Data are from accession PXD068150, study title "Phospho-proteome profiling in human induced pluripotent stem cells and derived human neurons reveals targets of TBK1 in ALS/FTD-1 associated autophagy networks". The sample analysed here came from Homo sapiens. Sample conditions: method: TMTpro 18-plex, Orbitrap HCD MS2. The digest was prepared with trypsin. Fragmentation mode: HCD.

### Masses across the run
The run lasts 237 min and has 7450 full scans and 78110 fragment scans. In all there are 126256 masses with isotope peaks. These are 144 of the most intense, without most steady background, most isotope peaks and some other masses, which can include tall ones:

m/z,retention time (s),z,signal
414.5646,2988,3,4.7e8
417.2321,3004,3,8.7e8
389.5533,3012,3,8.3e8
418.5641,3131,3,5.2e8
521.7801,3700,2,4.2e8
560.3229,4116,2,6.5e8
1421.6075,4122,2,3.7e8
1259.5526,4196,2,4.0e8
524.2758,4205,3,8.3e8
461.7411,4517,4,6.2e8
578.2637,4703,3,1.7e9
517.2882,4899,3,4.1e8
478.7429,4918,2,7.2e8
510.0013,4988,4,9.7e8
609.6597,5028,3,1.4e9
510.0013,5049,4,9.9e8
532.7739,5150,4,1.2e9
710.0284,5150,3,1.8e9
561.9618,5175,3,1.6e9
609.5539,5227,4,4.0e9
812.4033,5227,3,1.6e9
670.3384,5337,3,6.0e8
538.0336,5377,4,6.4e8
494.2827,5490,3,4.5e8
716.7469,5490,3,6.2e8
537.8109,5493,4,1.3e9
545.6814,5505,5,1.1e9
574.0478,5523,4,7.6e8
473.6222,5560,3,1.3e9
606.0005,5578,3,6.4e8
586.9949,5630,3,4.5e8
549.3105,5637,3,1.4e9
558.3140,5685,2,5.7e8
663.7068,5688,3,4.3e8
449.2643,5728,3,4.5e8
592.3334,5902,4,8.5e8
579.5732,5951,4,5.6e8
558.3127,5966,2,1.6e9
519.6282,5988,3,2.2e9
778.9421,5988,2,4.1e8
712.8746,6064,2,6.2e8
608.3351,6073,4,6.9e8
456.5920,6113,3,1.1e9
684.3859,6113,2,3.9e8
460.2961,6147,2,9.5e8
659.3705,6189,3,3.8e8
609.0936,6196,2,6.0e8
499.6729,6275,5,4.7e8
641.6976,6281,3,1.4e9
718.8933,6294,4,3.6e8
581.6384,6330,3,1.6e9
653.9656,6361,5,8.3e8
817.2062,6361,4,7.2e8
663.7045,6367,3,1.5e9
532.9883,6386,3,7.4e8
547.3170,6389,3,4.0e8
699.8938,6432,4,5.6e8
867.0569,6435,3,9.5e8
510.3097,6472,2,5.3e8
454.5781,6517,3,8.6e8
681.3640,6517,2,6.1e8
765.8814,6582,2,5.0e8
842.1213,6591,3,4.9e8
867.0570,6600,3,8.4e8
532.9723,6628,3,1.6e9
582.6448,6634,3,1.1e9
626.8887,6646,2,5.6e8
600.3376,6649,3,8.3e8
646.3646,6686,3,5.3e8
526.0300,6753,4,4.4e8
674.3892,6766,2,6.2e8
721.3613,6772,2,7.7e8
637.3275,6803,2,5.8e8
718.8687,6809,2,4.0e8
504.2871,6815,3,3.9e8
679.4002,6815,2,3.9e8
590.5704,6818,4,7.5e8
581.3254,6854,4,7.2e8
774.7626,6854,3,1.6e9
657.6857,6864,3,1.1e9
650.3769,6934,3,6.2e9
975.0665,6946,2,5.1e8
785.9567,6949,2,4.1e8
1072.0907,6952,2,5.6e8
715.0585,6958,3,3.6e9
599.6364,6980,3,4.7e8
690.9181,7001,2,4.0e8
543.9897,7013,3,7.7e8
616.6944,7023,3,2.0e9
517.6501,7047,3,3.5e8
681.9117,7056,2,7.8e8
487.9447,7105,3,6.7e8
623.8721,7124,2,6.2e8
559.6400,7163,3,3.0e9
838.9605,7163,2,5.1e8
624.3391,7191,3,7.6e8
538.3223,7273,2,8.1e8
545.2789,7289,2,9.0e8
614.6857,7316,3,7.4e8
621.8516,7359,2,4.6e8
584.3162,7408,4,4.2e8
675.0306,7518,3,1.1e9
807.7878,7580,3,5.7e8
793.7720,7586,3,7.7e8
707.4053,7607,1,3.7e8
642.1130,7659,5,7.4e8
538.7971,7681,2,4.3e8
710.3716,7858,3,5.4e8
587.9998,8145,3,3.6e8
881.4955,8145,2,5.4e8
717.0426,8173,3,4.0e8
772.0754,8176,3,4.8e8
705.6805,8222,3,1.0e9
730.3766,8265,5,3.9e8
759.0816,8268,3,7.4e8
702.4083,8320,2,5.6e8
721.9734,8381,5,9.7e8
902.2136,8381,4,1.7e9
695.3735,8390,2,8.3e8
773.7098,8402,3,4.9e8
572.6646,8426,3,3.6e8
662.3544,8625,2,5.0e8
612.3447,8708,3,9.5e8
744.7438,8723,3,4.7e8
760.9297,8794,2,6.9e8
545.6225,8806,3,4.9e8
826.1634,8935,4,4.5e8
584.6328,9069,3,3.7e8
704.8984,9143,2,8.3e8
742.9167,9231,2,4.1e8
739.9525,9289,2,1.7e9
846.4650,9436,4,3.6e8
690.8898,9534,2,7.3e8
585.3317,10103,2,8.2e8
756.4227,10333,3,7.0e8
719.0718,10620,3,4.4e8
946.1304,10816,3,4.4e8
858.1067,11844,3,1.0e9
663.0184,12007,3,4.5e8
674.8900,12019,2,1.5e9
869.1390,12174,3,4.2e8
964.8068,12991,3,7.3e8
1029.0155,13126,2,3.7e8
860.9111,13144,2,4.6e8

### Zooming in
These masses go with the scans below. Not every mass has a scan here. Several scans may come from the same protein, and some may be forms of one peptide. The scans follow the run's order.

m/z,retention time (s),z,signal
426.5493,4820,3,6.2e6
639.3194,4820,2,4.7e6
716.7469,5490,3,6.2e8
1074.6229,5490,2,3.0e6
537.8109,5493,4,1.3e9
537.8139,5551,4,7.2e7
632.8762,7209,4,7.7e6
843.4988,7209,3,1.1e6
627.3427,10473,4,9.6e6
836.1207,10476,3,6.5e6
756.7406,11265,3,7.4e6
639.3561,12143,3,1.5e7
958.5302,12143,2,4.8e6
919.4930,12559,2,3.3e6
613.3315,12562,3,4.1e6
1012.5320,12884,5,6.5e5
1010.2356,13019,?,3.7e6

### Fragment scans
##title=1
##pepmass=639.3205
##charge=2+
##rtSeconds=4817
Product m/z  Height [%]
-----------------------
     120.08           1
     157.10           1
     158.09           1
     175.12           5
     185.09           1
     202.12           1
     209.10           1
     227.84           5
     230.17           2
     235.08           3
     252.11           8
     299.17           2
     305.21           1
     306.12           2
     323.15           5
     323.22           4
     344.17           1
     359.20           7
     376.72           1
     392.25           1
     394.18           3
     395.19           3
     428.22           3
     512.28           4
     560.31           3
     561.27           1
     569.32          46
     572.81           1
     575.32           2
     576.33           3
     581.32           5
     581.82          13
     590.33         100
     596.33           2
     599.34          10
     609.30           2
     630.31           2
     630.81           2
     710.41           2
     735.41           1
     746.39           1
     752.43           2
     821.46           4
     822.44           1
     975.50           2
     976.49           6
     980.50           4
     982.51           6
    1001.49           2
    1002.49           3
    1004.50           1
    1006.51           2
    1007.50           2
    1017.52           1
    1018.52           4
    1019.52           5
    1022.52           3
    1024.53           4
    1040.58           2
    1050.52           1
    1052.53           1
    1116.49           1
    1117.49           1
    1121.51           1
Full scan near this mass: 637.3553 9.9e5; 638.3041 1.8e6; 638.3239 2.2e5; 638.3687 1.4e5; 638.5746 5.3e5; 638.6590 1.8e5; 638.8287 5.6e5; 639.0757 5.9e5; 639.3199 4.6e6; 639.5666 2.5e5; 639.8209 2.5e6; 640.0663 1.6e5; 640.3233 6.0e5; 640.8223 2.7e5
Ranking:
1. (tmtpro)-SFGRS(ph)PSR (highly likely)
Protein: Zinc finger C3H1 domain-containing protein (ZFC3H1, O60293)
Annotation: [(175.12, "y(1) +R"), (359.20, "y(3) +PS"), (392.25, "b(1) +(tmtpro)-S"), (596.33, "b(3) +FG"), (752.43, "b(4) +R"), (376.72, "b(4)²⁺"), (158.09, "y(1)-NH3"), (428.22, "y(4)-H3PO4"), (735.41, "b(4)-NH3"), (821.46, "b(5)-H3PO4"), (590.33, "prec-H3PO4²⁺"), (630.31, "prec-H2O²⁺"), (630.81, "prec-NH3²⁺"), (157.10, "PS-CO internal"), (185.09, "PS internal"), (120.08, "immonium F"), (305.21, "tag ion")]

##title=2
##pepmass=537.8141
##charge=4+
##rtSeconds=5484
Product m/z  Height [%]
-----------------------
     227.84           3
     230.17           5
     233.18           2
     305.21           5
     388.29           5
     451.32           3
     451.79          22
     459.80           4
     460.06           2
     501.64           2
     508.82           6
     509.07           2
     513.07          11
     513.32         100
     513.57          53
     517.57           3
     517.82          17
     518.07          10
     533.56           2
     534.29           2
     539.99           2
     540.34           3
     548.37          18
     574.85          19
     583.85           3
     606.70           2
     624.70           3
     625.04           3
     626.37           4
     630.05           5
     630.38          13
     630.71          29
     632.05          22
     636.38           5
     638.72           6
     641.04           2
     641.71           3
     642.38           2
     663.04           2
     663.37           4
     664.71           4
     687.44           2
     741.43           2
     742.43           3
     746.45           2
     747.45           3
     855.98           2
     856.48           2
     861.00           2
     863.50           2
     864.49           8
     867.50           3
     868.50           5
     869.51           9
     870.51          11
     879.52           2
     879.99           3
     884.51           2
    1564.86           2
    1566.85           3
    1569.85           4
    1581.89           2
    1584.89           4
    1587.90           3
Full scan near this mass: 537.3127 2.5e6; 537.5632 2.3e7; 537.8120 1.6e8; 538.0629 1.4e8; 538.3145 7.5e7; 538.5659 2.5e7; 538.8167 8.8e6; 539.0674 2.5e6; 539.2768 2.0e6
Ranking:
1. (ac)-GDK(tmtpro)K(tmtpro)S(ph)PTRPK(tmtpro) (highly likely)
Protein: RING1 and YY1-binding protein (RYBP, Q8N488) (or a close relative)
Annotation: [(451.32, "y(1) +K(tmtpro)"), (548.37, "y(2) +P"), (451.79, "y(5)²⁺ +PTR"), (540.34, "b(4)²⁺"), (534.29, "b(8)³⁺"), (687.44, "y(3)-NH3"), (742.43, "y(7)-H2O²⁺"), (574.85, "b(5)-H3PO4²⁺"), (513.32, "prec-H3PO4⁴⁺"), (533.56, "prec-NH3⁴⁺"), (305.21, "tag ion"), (513.57, "prec-H3PO4⁴⁺ 13C")]

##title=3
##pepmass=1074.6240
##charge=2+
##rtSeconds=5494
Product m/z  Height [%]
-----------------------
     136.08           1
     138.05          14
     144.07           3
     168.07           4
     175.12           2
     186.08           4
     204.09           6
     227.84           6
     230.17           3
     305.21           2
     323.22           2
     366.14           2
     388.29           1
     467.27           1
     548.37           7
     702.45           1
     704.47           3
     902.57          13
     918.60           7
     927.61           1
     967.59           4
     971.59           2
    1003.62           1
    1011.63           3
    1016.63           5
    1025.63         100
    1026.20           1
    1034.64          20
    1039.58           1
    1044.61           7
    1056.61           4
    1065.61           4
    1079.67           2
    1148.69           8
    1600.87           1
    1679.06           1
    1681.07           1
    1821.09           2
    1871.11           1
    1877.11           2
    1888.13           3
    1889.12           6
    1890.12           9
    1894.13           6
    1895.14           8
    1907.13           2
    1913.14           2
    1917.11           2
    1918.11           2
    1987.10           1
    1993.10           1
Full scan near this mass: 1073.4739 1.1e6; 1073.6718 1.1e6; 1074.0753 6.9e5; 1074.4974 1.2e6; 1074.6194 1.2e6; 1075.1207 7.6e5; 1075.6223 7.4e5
Ranking:
1. (ac)-GDK(tmtpro)K(tmtpro)S(ph)PTRPK(tmtpro) (almost certain)
Protein: RING1 and YY1-binding protein (RYBP, Q8N488) (or a close relative)
Annotation: [(548.37, "y(2) +PK(tmtpro)"), (704.47, "y(3) +R"), (902.57, "y(5) +PT"), (967.59, "y(8)²⁺ +K(tmtpro)K(tmtpro)S(ph)"), (1079.67, "b(4)"), (1600.87, "b(8)"), (971.59, "y(6)-H3PO4"), (702.45, "y(7)-H3PO4²⁺"), (918.60, "y(8)-H3PO4²⁺"), (1148.69, "b(5)-H3PO4"), (1025.63, "prec-H3PO4²⁺"), (1065.61, "prec-H2O²⁺"), (305.21, "tag ion")]

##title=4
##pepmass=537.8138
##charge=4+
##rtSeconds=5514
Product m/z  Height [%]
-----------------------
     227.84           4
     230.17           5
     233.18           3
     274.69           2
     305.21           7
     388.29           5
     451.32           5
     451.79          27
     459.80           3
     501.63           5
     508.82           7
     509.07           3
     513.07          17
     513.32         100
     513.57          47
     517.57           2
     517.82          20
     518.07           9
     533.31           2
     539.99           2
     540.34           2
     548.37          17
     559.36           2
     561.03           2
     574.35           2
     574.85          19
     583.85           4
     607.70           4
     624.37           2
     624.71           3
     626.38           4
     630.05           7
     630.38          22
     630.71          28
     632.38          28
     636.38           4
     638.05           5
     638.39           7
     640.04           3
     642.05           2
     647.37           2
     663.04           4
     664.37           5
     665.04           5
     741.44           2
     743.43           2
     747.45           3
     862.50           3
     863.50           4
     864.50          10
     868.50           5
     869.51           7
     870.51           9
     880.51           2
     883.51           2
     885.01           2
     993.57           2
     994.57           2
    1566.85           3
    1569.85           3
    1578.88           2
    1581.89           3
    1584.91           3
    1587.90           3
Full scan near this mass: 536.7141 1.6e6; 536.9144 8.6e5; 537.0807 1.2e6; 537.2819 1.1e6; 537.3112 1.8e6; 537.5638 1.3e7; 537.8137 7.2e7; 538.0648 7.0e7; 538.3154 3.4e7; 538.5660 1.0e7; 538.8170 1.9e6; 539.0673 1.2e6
Same precursor as scan 2. The peaks in common include that scan's b(4)²⁺, y(1), y(2) and y(5)²⁺.
Ranking:
1. (ac)-GDK(tmtpro)K(tmtpro)S(ph)PTRPK(tmtpro) (almost certain)
Protein: RING1 and YY1-binding protein (RYBP, Q8N488) (or a close relative)
Annotation: [(451.32, "y(1) +K(tmtpro)"), (548.37, "y(2) +P"), (274.69, "y(2)²⁺"), (451.79, "y(5)²⁺ +PTR"), (647.37, "b(3) +(ac)-GDK(tmtpro)"), (540.34, "b(4)²⁺ +K(tmtpro)"), (574.85, "b(5)-H3PO4²⁺"), (513.32, "prec-H3PO4⁴⁺"), (533.31, "prec-H2O⁴⁺"), (305.21, "tag ion"), (513.57, "prec-H3PO4⁴⁺ 13C")]

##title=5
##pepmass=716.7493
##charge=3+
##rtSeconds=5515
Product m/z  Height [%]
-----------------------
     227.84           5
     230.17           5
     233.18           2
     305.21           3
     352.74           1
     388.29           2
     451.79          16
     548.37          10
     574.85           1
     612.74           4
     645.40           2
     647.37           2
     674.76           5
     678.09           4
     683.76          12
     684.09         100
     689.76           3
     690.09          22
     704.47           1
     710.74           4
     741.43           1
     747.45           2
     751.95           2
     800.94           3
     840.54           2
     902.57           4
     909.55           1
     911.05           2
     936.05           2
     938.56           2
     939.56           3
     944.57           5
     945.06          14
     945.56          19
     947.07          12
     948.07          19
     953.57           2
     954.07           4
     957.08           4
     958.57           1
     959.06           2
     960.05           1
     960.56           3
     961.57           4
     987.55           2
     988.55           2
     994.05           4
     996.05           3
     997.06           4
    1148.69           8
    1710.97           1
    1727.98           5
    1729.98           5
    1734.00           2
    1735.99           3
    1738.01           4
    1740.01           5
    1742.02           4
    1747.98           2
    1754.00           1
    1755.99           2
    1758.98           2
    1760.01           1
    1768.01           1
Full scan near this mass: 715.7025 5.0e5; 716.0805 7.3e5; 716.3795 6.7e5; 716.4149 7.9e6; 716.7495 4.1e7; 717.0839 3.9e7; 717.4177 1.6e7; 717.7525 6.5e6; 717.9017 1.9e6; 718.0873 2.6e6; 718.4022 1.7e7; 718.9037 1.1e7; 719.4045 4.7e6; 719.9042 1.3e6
The same neutral mass as scan 4, in a different charge state and at about the same time. Recurring here: scan 4's b(3), y(2) and y(5)²⁺.
Ranking:
1. (ac)-GDK(tmtpro)K(tmtpro)S(ph)PTRPK(tmtpro) (highly likely)
Protein: RING1 and YY1-binding protein (RYBP, Q8N488) (or a close relative)
Annotation: [(548.37, "y(2) +PK(tmtpro)"), (704.47, "y(3) +R"), (352.74, "y(3)²⁺"), (902.57, "y(5) +PT"), (451.79, "y(5)²⁺"), (645.40, "y(8)³⁺ +K(tmtpro)K(tmtpro)S(ph)"), (647.37, "b(3) +(ac)-GDK(tmtpro)"), (800.94, "b(8)²⁺"), (1148.69, "b(5)-H3PO4"), (574.85, "b(5)-H3PO4²⁺"), (751.95, "b(8)-H3PO4²⁺"), (684.09, "prec-H3PO4³⁺"), (710.74, "prec-H2O³⁺"), (305.21, "tag ion")]

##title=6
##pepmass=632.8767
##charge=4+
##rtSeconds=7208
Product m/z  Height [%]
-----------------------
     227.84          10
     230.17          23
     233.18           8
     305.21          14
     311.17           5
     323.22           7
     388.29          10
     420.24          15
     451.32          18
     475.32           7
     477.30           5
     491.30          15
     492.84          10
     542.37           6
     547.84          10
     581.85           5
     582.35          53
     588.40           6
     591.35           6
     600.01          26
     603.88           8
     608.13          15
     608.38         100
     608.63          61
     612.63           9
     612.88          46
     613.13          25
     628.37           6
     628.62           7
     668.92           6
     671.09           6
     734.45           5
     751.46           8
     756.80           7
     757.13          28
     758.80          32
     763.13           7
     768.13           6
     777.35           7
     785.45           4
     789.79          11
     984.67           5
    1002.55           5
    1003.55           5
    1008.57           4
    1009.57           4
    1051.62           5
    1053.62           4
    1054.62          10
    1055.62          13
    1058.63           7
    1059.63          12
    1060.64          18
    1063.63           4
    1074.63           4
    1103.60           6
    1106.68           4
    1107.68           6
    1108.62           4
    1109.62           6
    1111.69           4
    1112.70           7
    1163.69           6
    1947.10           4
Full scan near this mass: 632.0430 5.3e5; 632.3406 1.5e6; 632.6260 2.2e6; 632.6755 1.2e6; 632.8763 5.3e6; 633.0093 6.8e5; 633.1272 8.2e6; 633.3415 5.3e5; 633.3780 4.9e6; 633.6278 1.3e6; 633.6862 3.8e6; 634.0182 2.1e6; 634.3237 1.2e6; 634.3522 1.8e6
Ranking:
1. (tmtpro)-DK(tmtpro)EIS(ph)PSVTK(tmtpro)K(tmtpro) (highly likely)
2. (tmtpro)-DK(tmtpro)EISPS(ph)VTK(tmtpro)K(tmtpro) (less likely)
Protein: RING1 and YY1-binding protein (RYBP, Q8N488)
Annotation (first sequence): [(451.32, "y(1) +K(tmtpro)"), (984.67, "y(3) +TK(tmtpro)"), (492.84, "y(3)²⁺"), (542.37, "y(4)²⁺ +V"), (420.24, "b(1) +(tmtpro)-D"), (491.30, "b(3)²⁺ +K(tmtpro)E"), (547.84, "b(4)²⁺ +I"), (668.92, "y(7)-H3PO4²⁺"), (1163.69, "b(5)-H3PO4"), (582.35, "b(5)-H3PO4²⁺"), (608.38, "prec-H3PO4⁴⁺"), (628.37, "prec-H2O⁴⁺"), (628.62, "prec-NH3⁴⁺"), (305.21, "tag ion"), (608.63, "prec-H3PO4⁴⁺ 13C")]

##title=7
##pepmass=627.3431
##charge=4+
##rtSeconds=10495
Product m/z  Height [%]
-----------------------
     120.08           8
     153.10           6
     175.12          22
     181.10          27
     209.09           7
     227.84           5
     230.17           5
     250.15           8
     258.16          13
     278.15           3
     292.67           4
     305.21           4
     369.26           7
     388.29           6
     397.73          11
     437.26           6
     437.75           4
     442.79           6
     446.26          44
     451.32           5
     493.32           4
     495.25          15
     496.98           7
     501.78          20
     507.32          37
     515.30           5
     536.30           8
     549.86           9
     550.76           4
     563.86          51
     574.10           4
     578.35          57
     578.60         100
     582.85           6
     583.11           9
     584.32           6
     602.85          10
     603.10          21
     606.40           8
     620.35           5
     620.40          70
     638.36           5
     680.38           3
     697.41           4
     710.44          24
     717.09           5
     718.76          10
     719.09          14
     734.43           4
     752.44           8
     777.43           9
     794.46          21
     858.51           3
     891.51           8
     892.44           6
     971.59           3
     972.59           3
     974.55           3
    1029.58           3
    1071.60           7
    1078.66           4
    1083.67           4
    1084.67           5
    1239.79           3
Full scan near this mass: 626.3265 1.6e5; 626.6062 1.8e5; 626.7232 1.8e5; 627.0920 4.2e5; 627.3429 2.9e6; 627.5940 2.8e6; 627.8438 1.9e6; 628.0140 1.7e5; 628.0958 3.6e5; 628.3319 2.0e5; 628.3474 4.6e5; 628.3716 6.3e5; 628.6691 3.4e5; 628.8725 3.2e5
Ranking:
1. (tmtpro)-K(tmtpro)FELLPT(ph)PPLS(ph)PSRR (almost certain)
Protein: Myc proto-oncogene protein (MYC, P01106)
Annotation: [(175.12, "y(1) +R"), (515.30, "y(4) +PSR"), (258.16, "y(4)²⁺"), (892.44, "y(7) +PLS(ph)"), (495.25, "y(8)²⁺ +P"), (369.26, "b(1)²⁺ +(tmtpro)-K(tmtpro)"), (442.79, "b(2)²⁺ +F"), (507.32, "b(3)²⁺ +E"), (563.86, "b(4)²⁺ +L"), (1239.79, "b(5) +L"), (620.40, "b(5)²⁺"), (584.32, "y(5)-H3PO4"), (292.67, "y(5)-H3PO4²⁺"), (697.41, "y(6)-H3PO4"), (794.46, "y(7)-H3PO4"), (397.73, "y(7)-H3PO4²⁺"), (891.51, "y(8)-H3PO4"), (446.26, "y(8)-H3PO4²⁺"), (710.44, "b(7)-H3PO4²⁺"), (602.85, "prec-H3PO4⁴⁺"), (120.08, "immonium F"), (305.21, "tag ion"), (603.10, "prec-H3PO4⁴⁺ 13C")]

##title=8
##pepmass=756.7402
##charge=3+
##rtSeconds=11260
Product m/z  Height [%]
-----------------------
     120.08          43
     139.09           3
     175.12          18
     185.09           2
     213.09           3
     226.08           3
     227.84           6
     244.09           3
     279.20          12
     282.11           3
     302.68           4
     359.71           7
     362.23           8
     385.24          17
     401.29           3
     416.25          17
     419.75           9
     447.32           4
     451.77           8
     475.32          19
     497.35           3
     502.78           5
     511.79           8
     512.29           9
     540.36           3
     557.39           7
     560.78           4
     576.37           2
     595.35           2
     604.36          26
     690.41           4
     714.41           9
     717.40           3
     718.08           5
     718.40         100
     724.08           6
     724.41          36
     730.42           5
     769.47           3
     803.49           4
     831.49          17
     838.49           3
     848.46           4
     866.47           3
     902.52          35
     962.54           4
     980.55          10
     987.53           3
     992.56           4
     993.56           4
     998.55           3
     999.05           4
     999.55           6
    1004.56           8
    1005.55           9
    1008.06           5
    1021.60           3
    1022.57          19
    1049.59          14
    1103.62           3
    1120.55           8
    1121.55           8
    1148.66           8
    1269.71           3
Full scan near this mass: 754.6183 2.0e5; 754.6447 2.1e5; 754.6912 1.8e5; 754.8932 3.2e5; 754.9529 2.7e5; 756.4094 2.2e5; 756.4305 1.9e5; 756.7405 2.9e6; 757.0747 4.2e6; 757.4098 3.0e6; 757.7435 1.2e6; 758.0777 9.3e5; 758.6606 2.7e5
Ranking:
1. (tmtpro)-GIENLAFVPSS(ph)PDILRR (almost certain)
Protein: Solute carrier organic anion transporter family member 4C1 (SLCO4C1, Q6ZQN7)
Annotation: [(175.12, "y(1) +R"), (557.39, "y(4) +ILR"), (279.20, "y(4)²⁺"), (769.47, "y(6) +PD"), (385.24, "y(6)²⁺"), (1120.55, "y(9) +PSS(ph)"), (560.78, "y(9)²⁺"), (362.23, "b(1) +(tmtpro)-G"), (475.32, "b(2) +I"), (604.36, "b(3) +E"), (718.40, "b(4) +N"), (831.49, "b(5) +L"), (902.52, "b(6) +A"), (1049.59, "b(7) +F"), (1148.66, "b(8) +V"), (540.36, "y(4)-NH3"), (838.49, "y(7)-H3PO4"), (419.75, "y(7)-H3PO4²⁺"), (1022.57, "y(9)-H3PO4"), (511.79, "y(9)-H3PO4²⁺"), (848.46, "y(15)-H3PO4²⁺"), (998.55, "b(16)-H3PO4²⁺"), (447.32, "a(2)"), (576.37, "a(3)"), (690.41, "a(4)"), (803.49, "a(5)"), (1021.60, "a(7)"), (724.08, "prec-H3PO4³⁺"), (185.09, "PS internal"), (213.09, "PD internal"), (226.08, "EN-H2O internal"), (244.09, "EN internal"), (595.35, "PDILR internal"), (120.08, "immonium F"), (512.29, "y(9)-H3PO4²⁺ 13C"), (999.05, "b(16)-H3PO4²⁺ 13C"), (999.55, "b(16)-H3PO4²⁺ 13C2"), (1121.55, "y(9) 13C")]

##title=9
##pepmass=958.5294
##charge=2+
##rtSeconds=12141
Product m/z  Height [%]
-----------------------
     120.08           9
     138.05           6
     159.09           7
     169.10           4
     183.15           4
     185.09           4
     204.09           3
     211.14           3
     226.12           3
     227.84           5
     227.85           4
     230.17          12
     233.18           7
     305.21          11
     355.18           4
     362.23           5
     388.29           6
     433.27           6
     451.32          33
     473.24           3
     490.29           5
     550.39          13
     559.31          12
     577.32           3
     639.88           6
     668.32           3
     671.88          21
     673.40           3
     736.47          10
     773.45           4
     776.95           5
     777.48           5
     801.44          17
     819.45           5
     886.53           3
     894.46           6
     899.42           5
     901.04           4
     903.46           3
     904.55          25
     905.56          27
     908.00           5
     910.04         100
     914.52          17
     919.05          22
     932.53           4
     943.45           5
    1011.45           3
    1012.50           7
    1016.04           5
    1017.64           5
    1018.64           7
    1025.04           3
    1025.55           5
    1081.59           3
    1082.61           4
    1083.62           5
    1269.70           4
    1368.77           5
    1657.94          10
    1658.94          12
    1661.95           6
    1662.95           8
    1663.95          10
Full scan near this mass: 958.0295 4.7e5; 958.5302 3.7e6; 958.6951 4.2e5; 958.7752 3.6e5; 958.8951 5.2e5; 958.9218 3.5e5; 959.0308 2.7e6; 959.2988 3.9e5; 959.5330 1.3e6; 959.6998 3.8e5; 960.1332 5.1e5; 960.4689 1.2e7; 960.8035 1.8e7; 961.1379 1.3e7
Ranking:
1. (tmtpro)-GAGS(ph)LELPAWVK(tmtpro) (almost certain)
Protein: Paralemmin-3 (PALM3, A6NDB9)
Annotation: [(451.32, "y(1) +K(tmtpro)"), (550.39, "y(2) +V"), (736.47, "y(3) +W"), (904.55, "y(5) +PA"), (1017.64, "y(6) +L"), (362.23, "b(1) +(tmtpro)-G"), (433.27, "b(2) +A"), (490.29, "b(3) +G"), (899.42, "b(6) +S(ph)LE"), (1012.50, "b(7) +L"), (559.31, "b(4)-H3PO4"), (801.44, "b(6)-H3PO4"), (914.52, "b(7)-H3PO4"), (1082.61, "b(9)-H3PO4"), (355.18, "PAW internal"), (159.09, "immonium W"), (305.21, "tag ion"), (905.56, "y(5) 13C"), (1083.62, "b(9)-H3PO4 13C")]

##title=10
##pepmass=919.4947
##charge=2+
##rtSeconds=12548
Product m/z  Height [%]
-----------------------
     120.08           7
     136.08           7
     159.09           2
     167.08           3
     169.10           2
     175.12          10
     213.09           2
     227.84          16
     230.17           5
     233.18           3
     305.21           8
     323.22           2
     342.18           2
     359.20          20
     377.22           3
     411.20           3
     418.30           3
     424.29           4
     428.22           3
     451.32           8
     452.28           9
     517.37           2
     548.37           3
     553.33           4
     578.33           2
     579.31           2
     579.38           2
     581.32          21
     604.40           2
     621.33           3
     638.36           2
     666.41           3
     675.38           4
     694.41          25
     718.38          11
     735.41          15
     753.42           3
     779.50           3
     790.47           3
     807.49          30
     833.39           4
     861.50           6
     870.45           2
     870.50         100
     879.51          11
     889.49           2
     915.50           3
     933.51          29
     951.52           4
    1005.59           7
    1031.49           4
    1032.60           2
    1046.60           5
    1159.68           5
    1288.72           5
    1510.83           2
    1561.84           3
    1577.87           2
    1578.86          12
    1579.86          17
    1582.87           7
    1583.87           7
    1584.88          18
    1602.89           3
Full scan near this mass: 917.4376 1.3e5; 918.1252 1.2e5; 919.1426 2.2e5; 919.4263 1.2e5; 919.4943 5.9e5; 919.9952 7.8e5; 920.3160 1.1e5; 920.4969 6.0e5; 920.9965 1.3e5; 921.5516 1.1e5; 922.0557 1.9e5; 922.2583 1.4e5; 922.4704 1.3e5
Ranking:
1. (tmtpro)-FELLPTPPLS(ph)PSR (almost certain)
Protein: Myc proto-oncogene protein (MYC, P01106) (or a close relative)
Annotation: [(175.12, "y(1) +R"), (359.20, "y(3) +PS"), (833.39, "y(7)"), (1031.49, "y(9) +PT"), (452.28, "b(1) +(tmtpro)-F"), (581.32, "b(2) +E"), (694.41, "b(3) +L"), (807.49, "b(4) +L"), (1005.59, "b(6) +PT"), (342.18, "y(3)-NH3"), (428.22, "y(4)-H3PO4"), (638.36, "y(6)-H3PO4"), (735.41, "y(7)-H3PO4"), (933.51, "y(9)-H3PO4"), (1046.60, "y(10)-H3PO4"), (1159.68, "y(11)-H3PO4"), (1288.72, "y(12)-H3PO4"), (424.29, "a(1)"), (553.33, "a(2)"), (666.41, "a(3)"), (779.50, "a(4)"), (870.50, "prec-H3PO4²⁺"), (120.08, "immonium F"), (305.21, "tag ion")]

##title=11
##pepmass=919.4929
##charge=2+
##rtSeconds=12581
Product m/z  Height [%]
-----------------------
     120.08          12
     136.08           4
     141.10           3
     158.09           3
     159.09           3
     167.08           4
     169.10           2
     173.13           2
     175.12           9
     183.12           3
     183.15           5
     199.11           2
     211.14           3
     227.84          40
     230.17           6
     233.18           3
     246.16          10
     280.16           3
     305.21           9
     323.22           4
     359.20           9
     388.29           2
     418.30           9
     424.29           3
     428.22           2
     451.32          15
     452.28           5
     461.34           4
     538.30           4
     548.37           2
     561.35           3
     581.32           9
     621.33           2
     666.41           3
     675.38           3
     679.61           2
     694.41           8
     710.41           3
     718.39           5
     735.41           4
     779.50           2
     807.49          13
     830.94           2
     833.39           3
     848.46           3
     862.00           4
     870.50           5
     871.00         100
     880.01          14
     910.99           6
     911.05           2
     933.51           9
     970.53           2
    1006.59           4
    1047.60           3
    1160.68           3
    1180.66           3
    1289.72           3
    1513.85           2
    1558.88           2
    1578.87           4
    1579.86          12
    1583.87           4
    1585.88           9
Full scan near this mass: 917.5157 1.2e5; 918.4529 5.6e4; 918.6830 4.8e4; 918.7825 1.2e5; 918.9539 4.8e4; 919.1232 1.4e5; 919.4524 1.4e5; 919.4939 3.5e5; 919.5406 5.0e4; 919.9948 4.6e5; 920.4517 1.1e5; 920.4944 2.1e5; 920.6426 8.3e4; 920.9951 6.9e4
Same precursor as scan 10. The peaks in common include scan 10's b(1), b(2), b(3), b(4), y(1), y(3) and y(7).
Ranking:
1. (tmtpro)-FELLPTPPLS(ph)PSR (almost certain)
Protein: Myc proto-oncogene protein (MYC, P01106) (or a close relative)
Annotation: [(175.12, "y(1) +R"), (359.20, "y(3) +PS"), (833.39, "y(7)"), (452.28, "b(1) +(tmtpro)-F"), (581.32, "b(2) +E"), (694.41, "b(3) +L"), (807.49, "b(4) +L"), (158.09, "y(1)-NH3"), (428.22, "y(4)-H3PO4"), (735.41, "y(7)-H3PO4"), (933.51, "y(9)-H3PO4"), (424.29, "a(1)"), (666.41, "a(3)"), (779.50, "a(4)"), (870.50, "prec-H3PO4²⁺"), (120.08, "immonium F"), (305.21, "tag ion")]

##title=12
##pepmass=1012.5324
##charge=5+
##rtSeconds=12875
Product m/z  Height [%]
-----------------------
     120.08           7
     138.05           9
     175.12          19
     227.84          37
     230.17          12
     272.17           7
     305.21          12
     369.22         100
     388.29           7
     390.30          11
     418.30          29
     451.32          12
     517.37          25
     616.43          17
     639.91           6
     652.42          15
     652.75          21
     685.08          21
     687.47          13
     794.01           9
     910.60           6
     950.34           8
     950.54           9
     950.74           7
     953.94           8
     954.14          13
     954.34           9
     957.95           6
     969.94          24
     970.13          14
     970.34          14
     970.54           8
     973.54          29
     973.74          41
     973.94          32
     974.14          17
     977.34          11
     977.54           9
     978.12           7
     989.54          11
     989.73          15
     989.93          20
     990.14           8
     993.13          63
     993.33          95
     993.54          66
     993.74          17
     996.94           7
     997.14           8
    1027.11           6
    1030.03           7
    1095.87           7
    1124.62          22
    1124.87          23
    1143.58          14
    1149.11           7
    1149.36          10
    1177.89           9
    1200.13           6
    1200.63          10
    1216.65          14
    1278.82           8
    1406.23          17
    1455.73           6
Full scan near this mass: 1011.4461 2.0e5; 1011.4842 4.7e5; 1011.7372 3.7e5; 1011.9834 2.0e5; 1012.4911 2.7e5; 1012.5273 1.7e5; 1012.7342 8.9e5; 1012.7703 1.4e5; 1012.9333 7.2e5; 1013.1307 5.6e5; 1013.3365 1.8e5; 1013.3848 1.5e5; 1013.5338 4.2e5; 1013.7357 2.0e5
Ranking:
1. (tmtpro)-IVVAGNNEDVS(ph)FSRPADLDLIQST(ph)PFK(tmtpro)PLALK(tmtpro)T(ph)PPR (less likely)
2. (tmtpro)-IVVAGNNEDVSFS(ph)RPADLDLIQST(ph)PFK(tmtpro)PLALK(tmtpro)T(ph)PPR (less likely)
3. (tmtpro)-IVVAGNNEDVS(ph)FSRPADLDLIQS(ph)TPFK(tmtpro)PLALK(tmtpro)T(ph)PPR (less likely)
4. (tmtpro)-IVVAGNNEDVSFS(ph)RPADLDLIQS(ph)TPFK(tmtpro)PLALK(tmtpro)T(ph)PPR (less likely)
Protein: Mitochondrial fission factor (MFF, Q9GZY8)
Annotation (first sequence): [(175.12, "y(1) +R"), (272.17, "y(2) +P"), (369.22, "y(3) +P"), (1027.11, "y(12)²⁺"), (685.08, "y(12)³⁺"), (418.30, "b(1) +(tmtpro)-I"), (517.37, "b(2) +V"), (616.43, "b(3) +V"), (687.47, "b(4) +A"), (1216.65, "b(9)"), (1278.82, "y(9)-H3PO4"), (639.91, "y(9)-H3PO4²⁺"), (978.12, "y(12)-H3PO4²⁺"), (1143.58, "b(19)-H3PO4²⁺"), (1200.13, "b(20)-H3PO4²⁺"), (390.30, "a(1)"), (120.08, "immonium F"), (305.21, "tag ion"), (1200.63, "b(20)-H3PO4²⁺ 13C")]

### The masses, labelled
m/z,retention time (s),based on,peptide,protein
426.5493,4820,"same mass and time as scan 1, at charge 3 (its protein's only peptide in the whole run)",(tmtpro)-SFGRS(ph)PSR,ZFC3H1 (rests on one peptide)
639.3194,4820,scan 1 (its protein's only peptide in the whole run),(tmtpro)-SFGRS(ph)PSR,ZFC3H1 (rests on one peptide)
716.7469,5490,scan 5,(ac)-GDK(tmtpro)K(tmtpro)S(ph)PTRPK(tmtpro),RYBP (or a close relative)
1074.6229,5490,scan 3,(ac)-GDK(tmtpro)K(tmtpro)S(ph)PTRPK(tmtpro),RYBP (or a close relative)
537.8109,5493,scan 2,(ac)-GDK(tmtpro)K(tmtpro)S(ph)PTRPK(tmtpro),RYBP (or a close relative)
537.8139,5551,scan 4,(ac)-GDK(tmtpro)K(tmtpro)S(ph)PTRPK(tmtpro),RYBP (or a close relative)
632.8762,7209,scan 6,(tmtpro)-DK(tmtpro)EIS(ph)PSVTK(tmtpro)K(tmtpro) (site uncertain),RYBP
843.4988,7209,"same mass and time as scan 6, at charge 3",(tmtpro)-DK(tmtpro)EIS(ph)PSVTK(tmtpro)K(tmtpro) (site uncertain),RYBP
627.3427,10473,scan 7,(tmtpro)-K(tmtpro)FELLPT(ph)PPLS(ph)PSRR,MYC
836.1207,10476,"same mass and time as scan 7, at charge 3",(tmtpro)-K(tmtpro)FELLPT(ph)PPLS(ph)PSRR,MYC
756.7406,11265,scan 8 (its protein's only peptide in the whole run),(tmtpro)-GIENLAFVPSS(ph)PDILRR,SLCO4C1 (rests on one peptide)
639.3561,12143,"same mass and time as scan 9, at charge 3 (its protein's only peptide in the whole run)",(tmtpro)-GAGS(ph)LELPAWVK(tmtpro),PALM3 (rests on one peptide)
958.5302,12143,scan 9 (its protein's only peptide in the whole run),(tmtpro)-GAGS(ph)LELPAWVK(tmtpro),PALM3 (rests on one peptide)
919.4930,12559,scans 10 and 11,(tmtpro)-FELLPTPPLS(ph)PSR,MYC (or a close relative)
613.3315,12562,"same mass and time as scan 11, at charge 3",(tmtpro)-FELLPTPPLS(ph)PSR,MYC (or a close relative)
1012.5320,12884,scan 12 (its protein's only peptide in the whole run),(tmtpro)-IVVAGNNEDVS(ph)FSRPADLDLIQST(ph)PFK(tmtpro)PLALK(tmtpro)T(ph)PPR (site uncertain),MFF (rests on one peptide)
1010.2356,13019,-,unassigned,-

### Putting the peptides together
- Scans 2, 3, 4, 5 and 6: 2 peptides of RING1 and YY1-binding protein (RYBP, Q8N488). These scans cover residues 4-13 and 95-105 of its 228 residues. 1 of the peptides could also come from a close relative.
- Scans 7, 10 and 11: 2 peptides of Myc proto-oncogene protein (MYC, P01106). These scans cover residues 67-81 of its 454 residues. 1 of the peptides could also come from a close relative.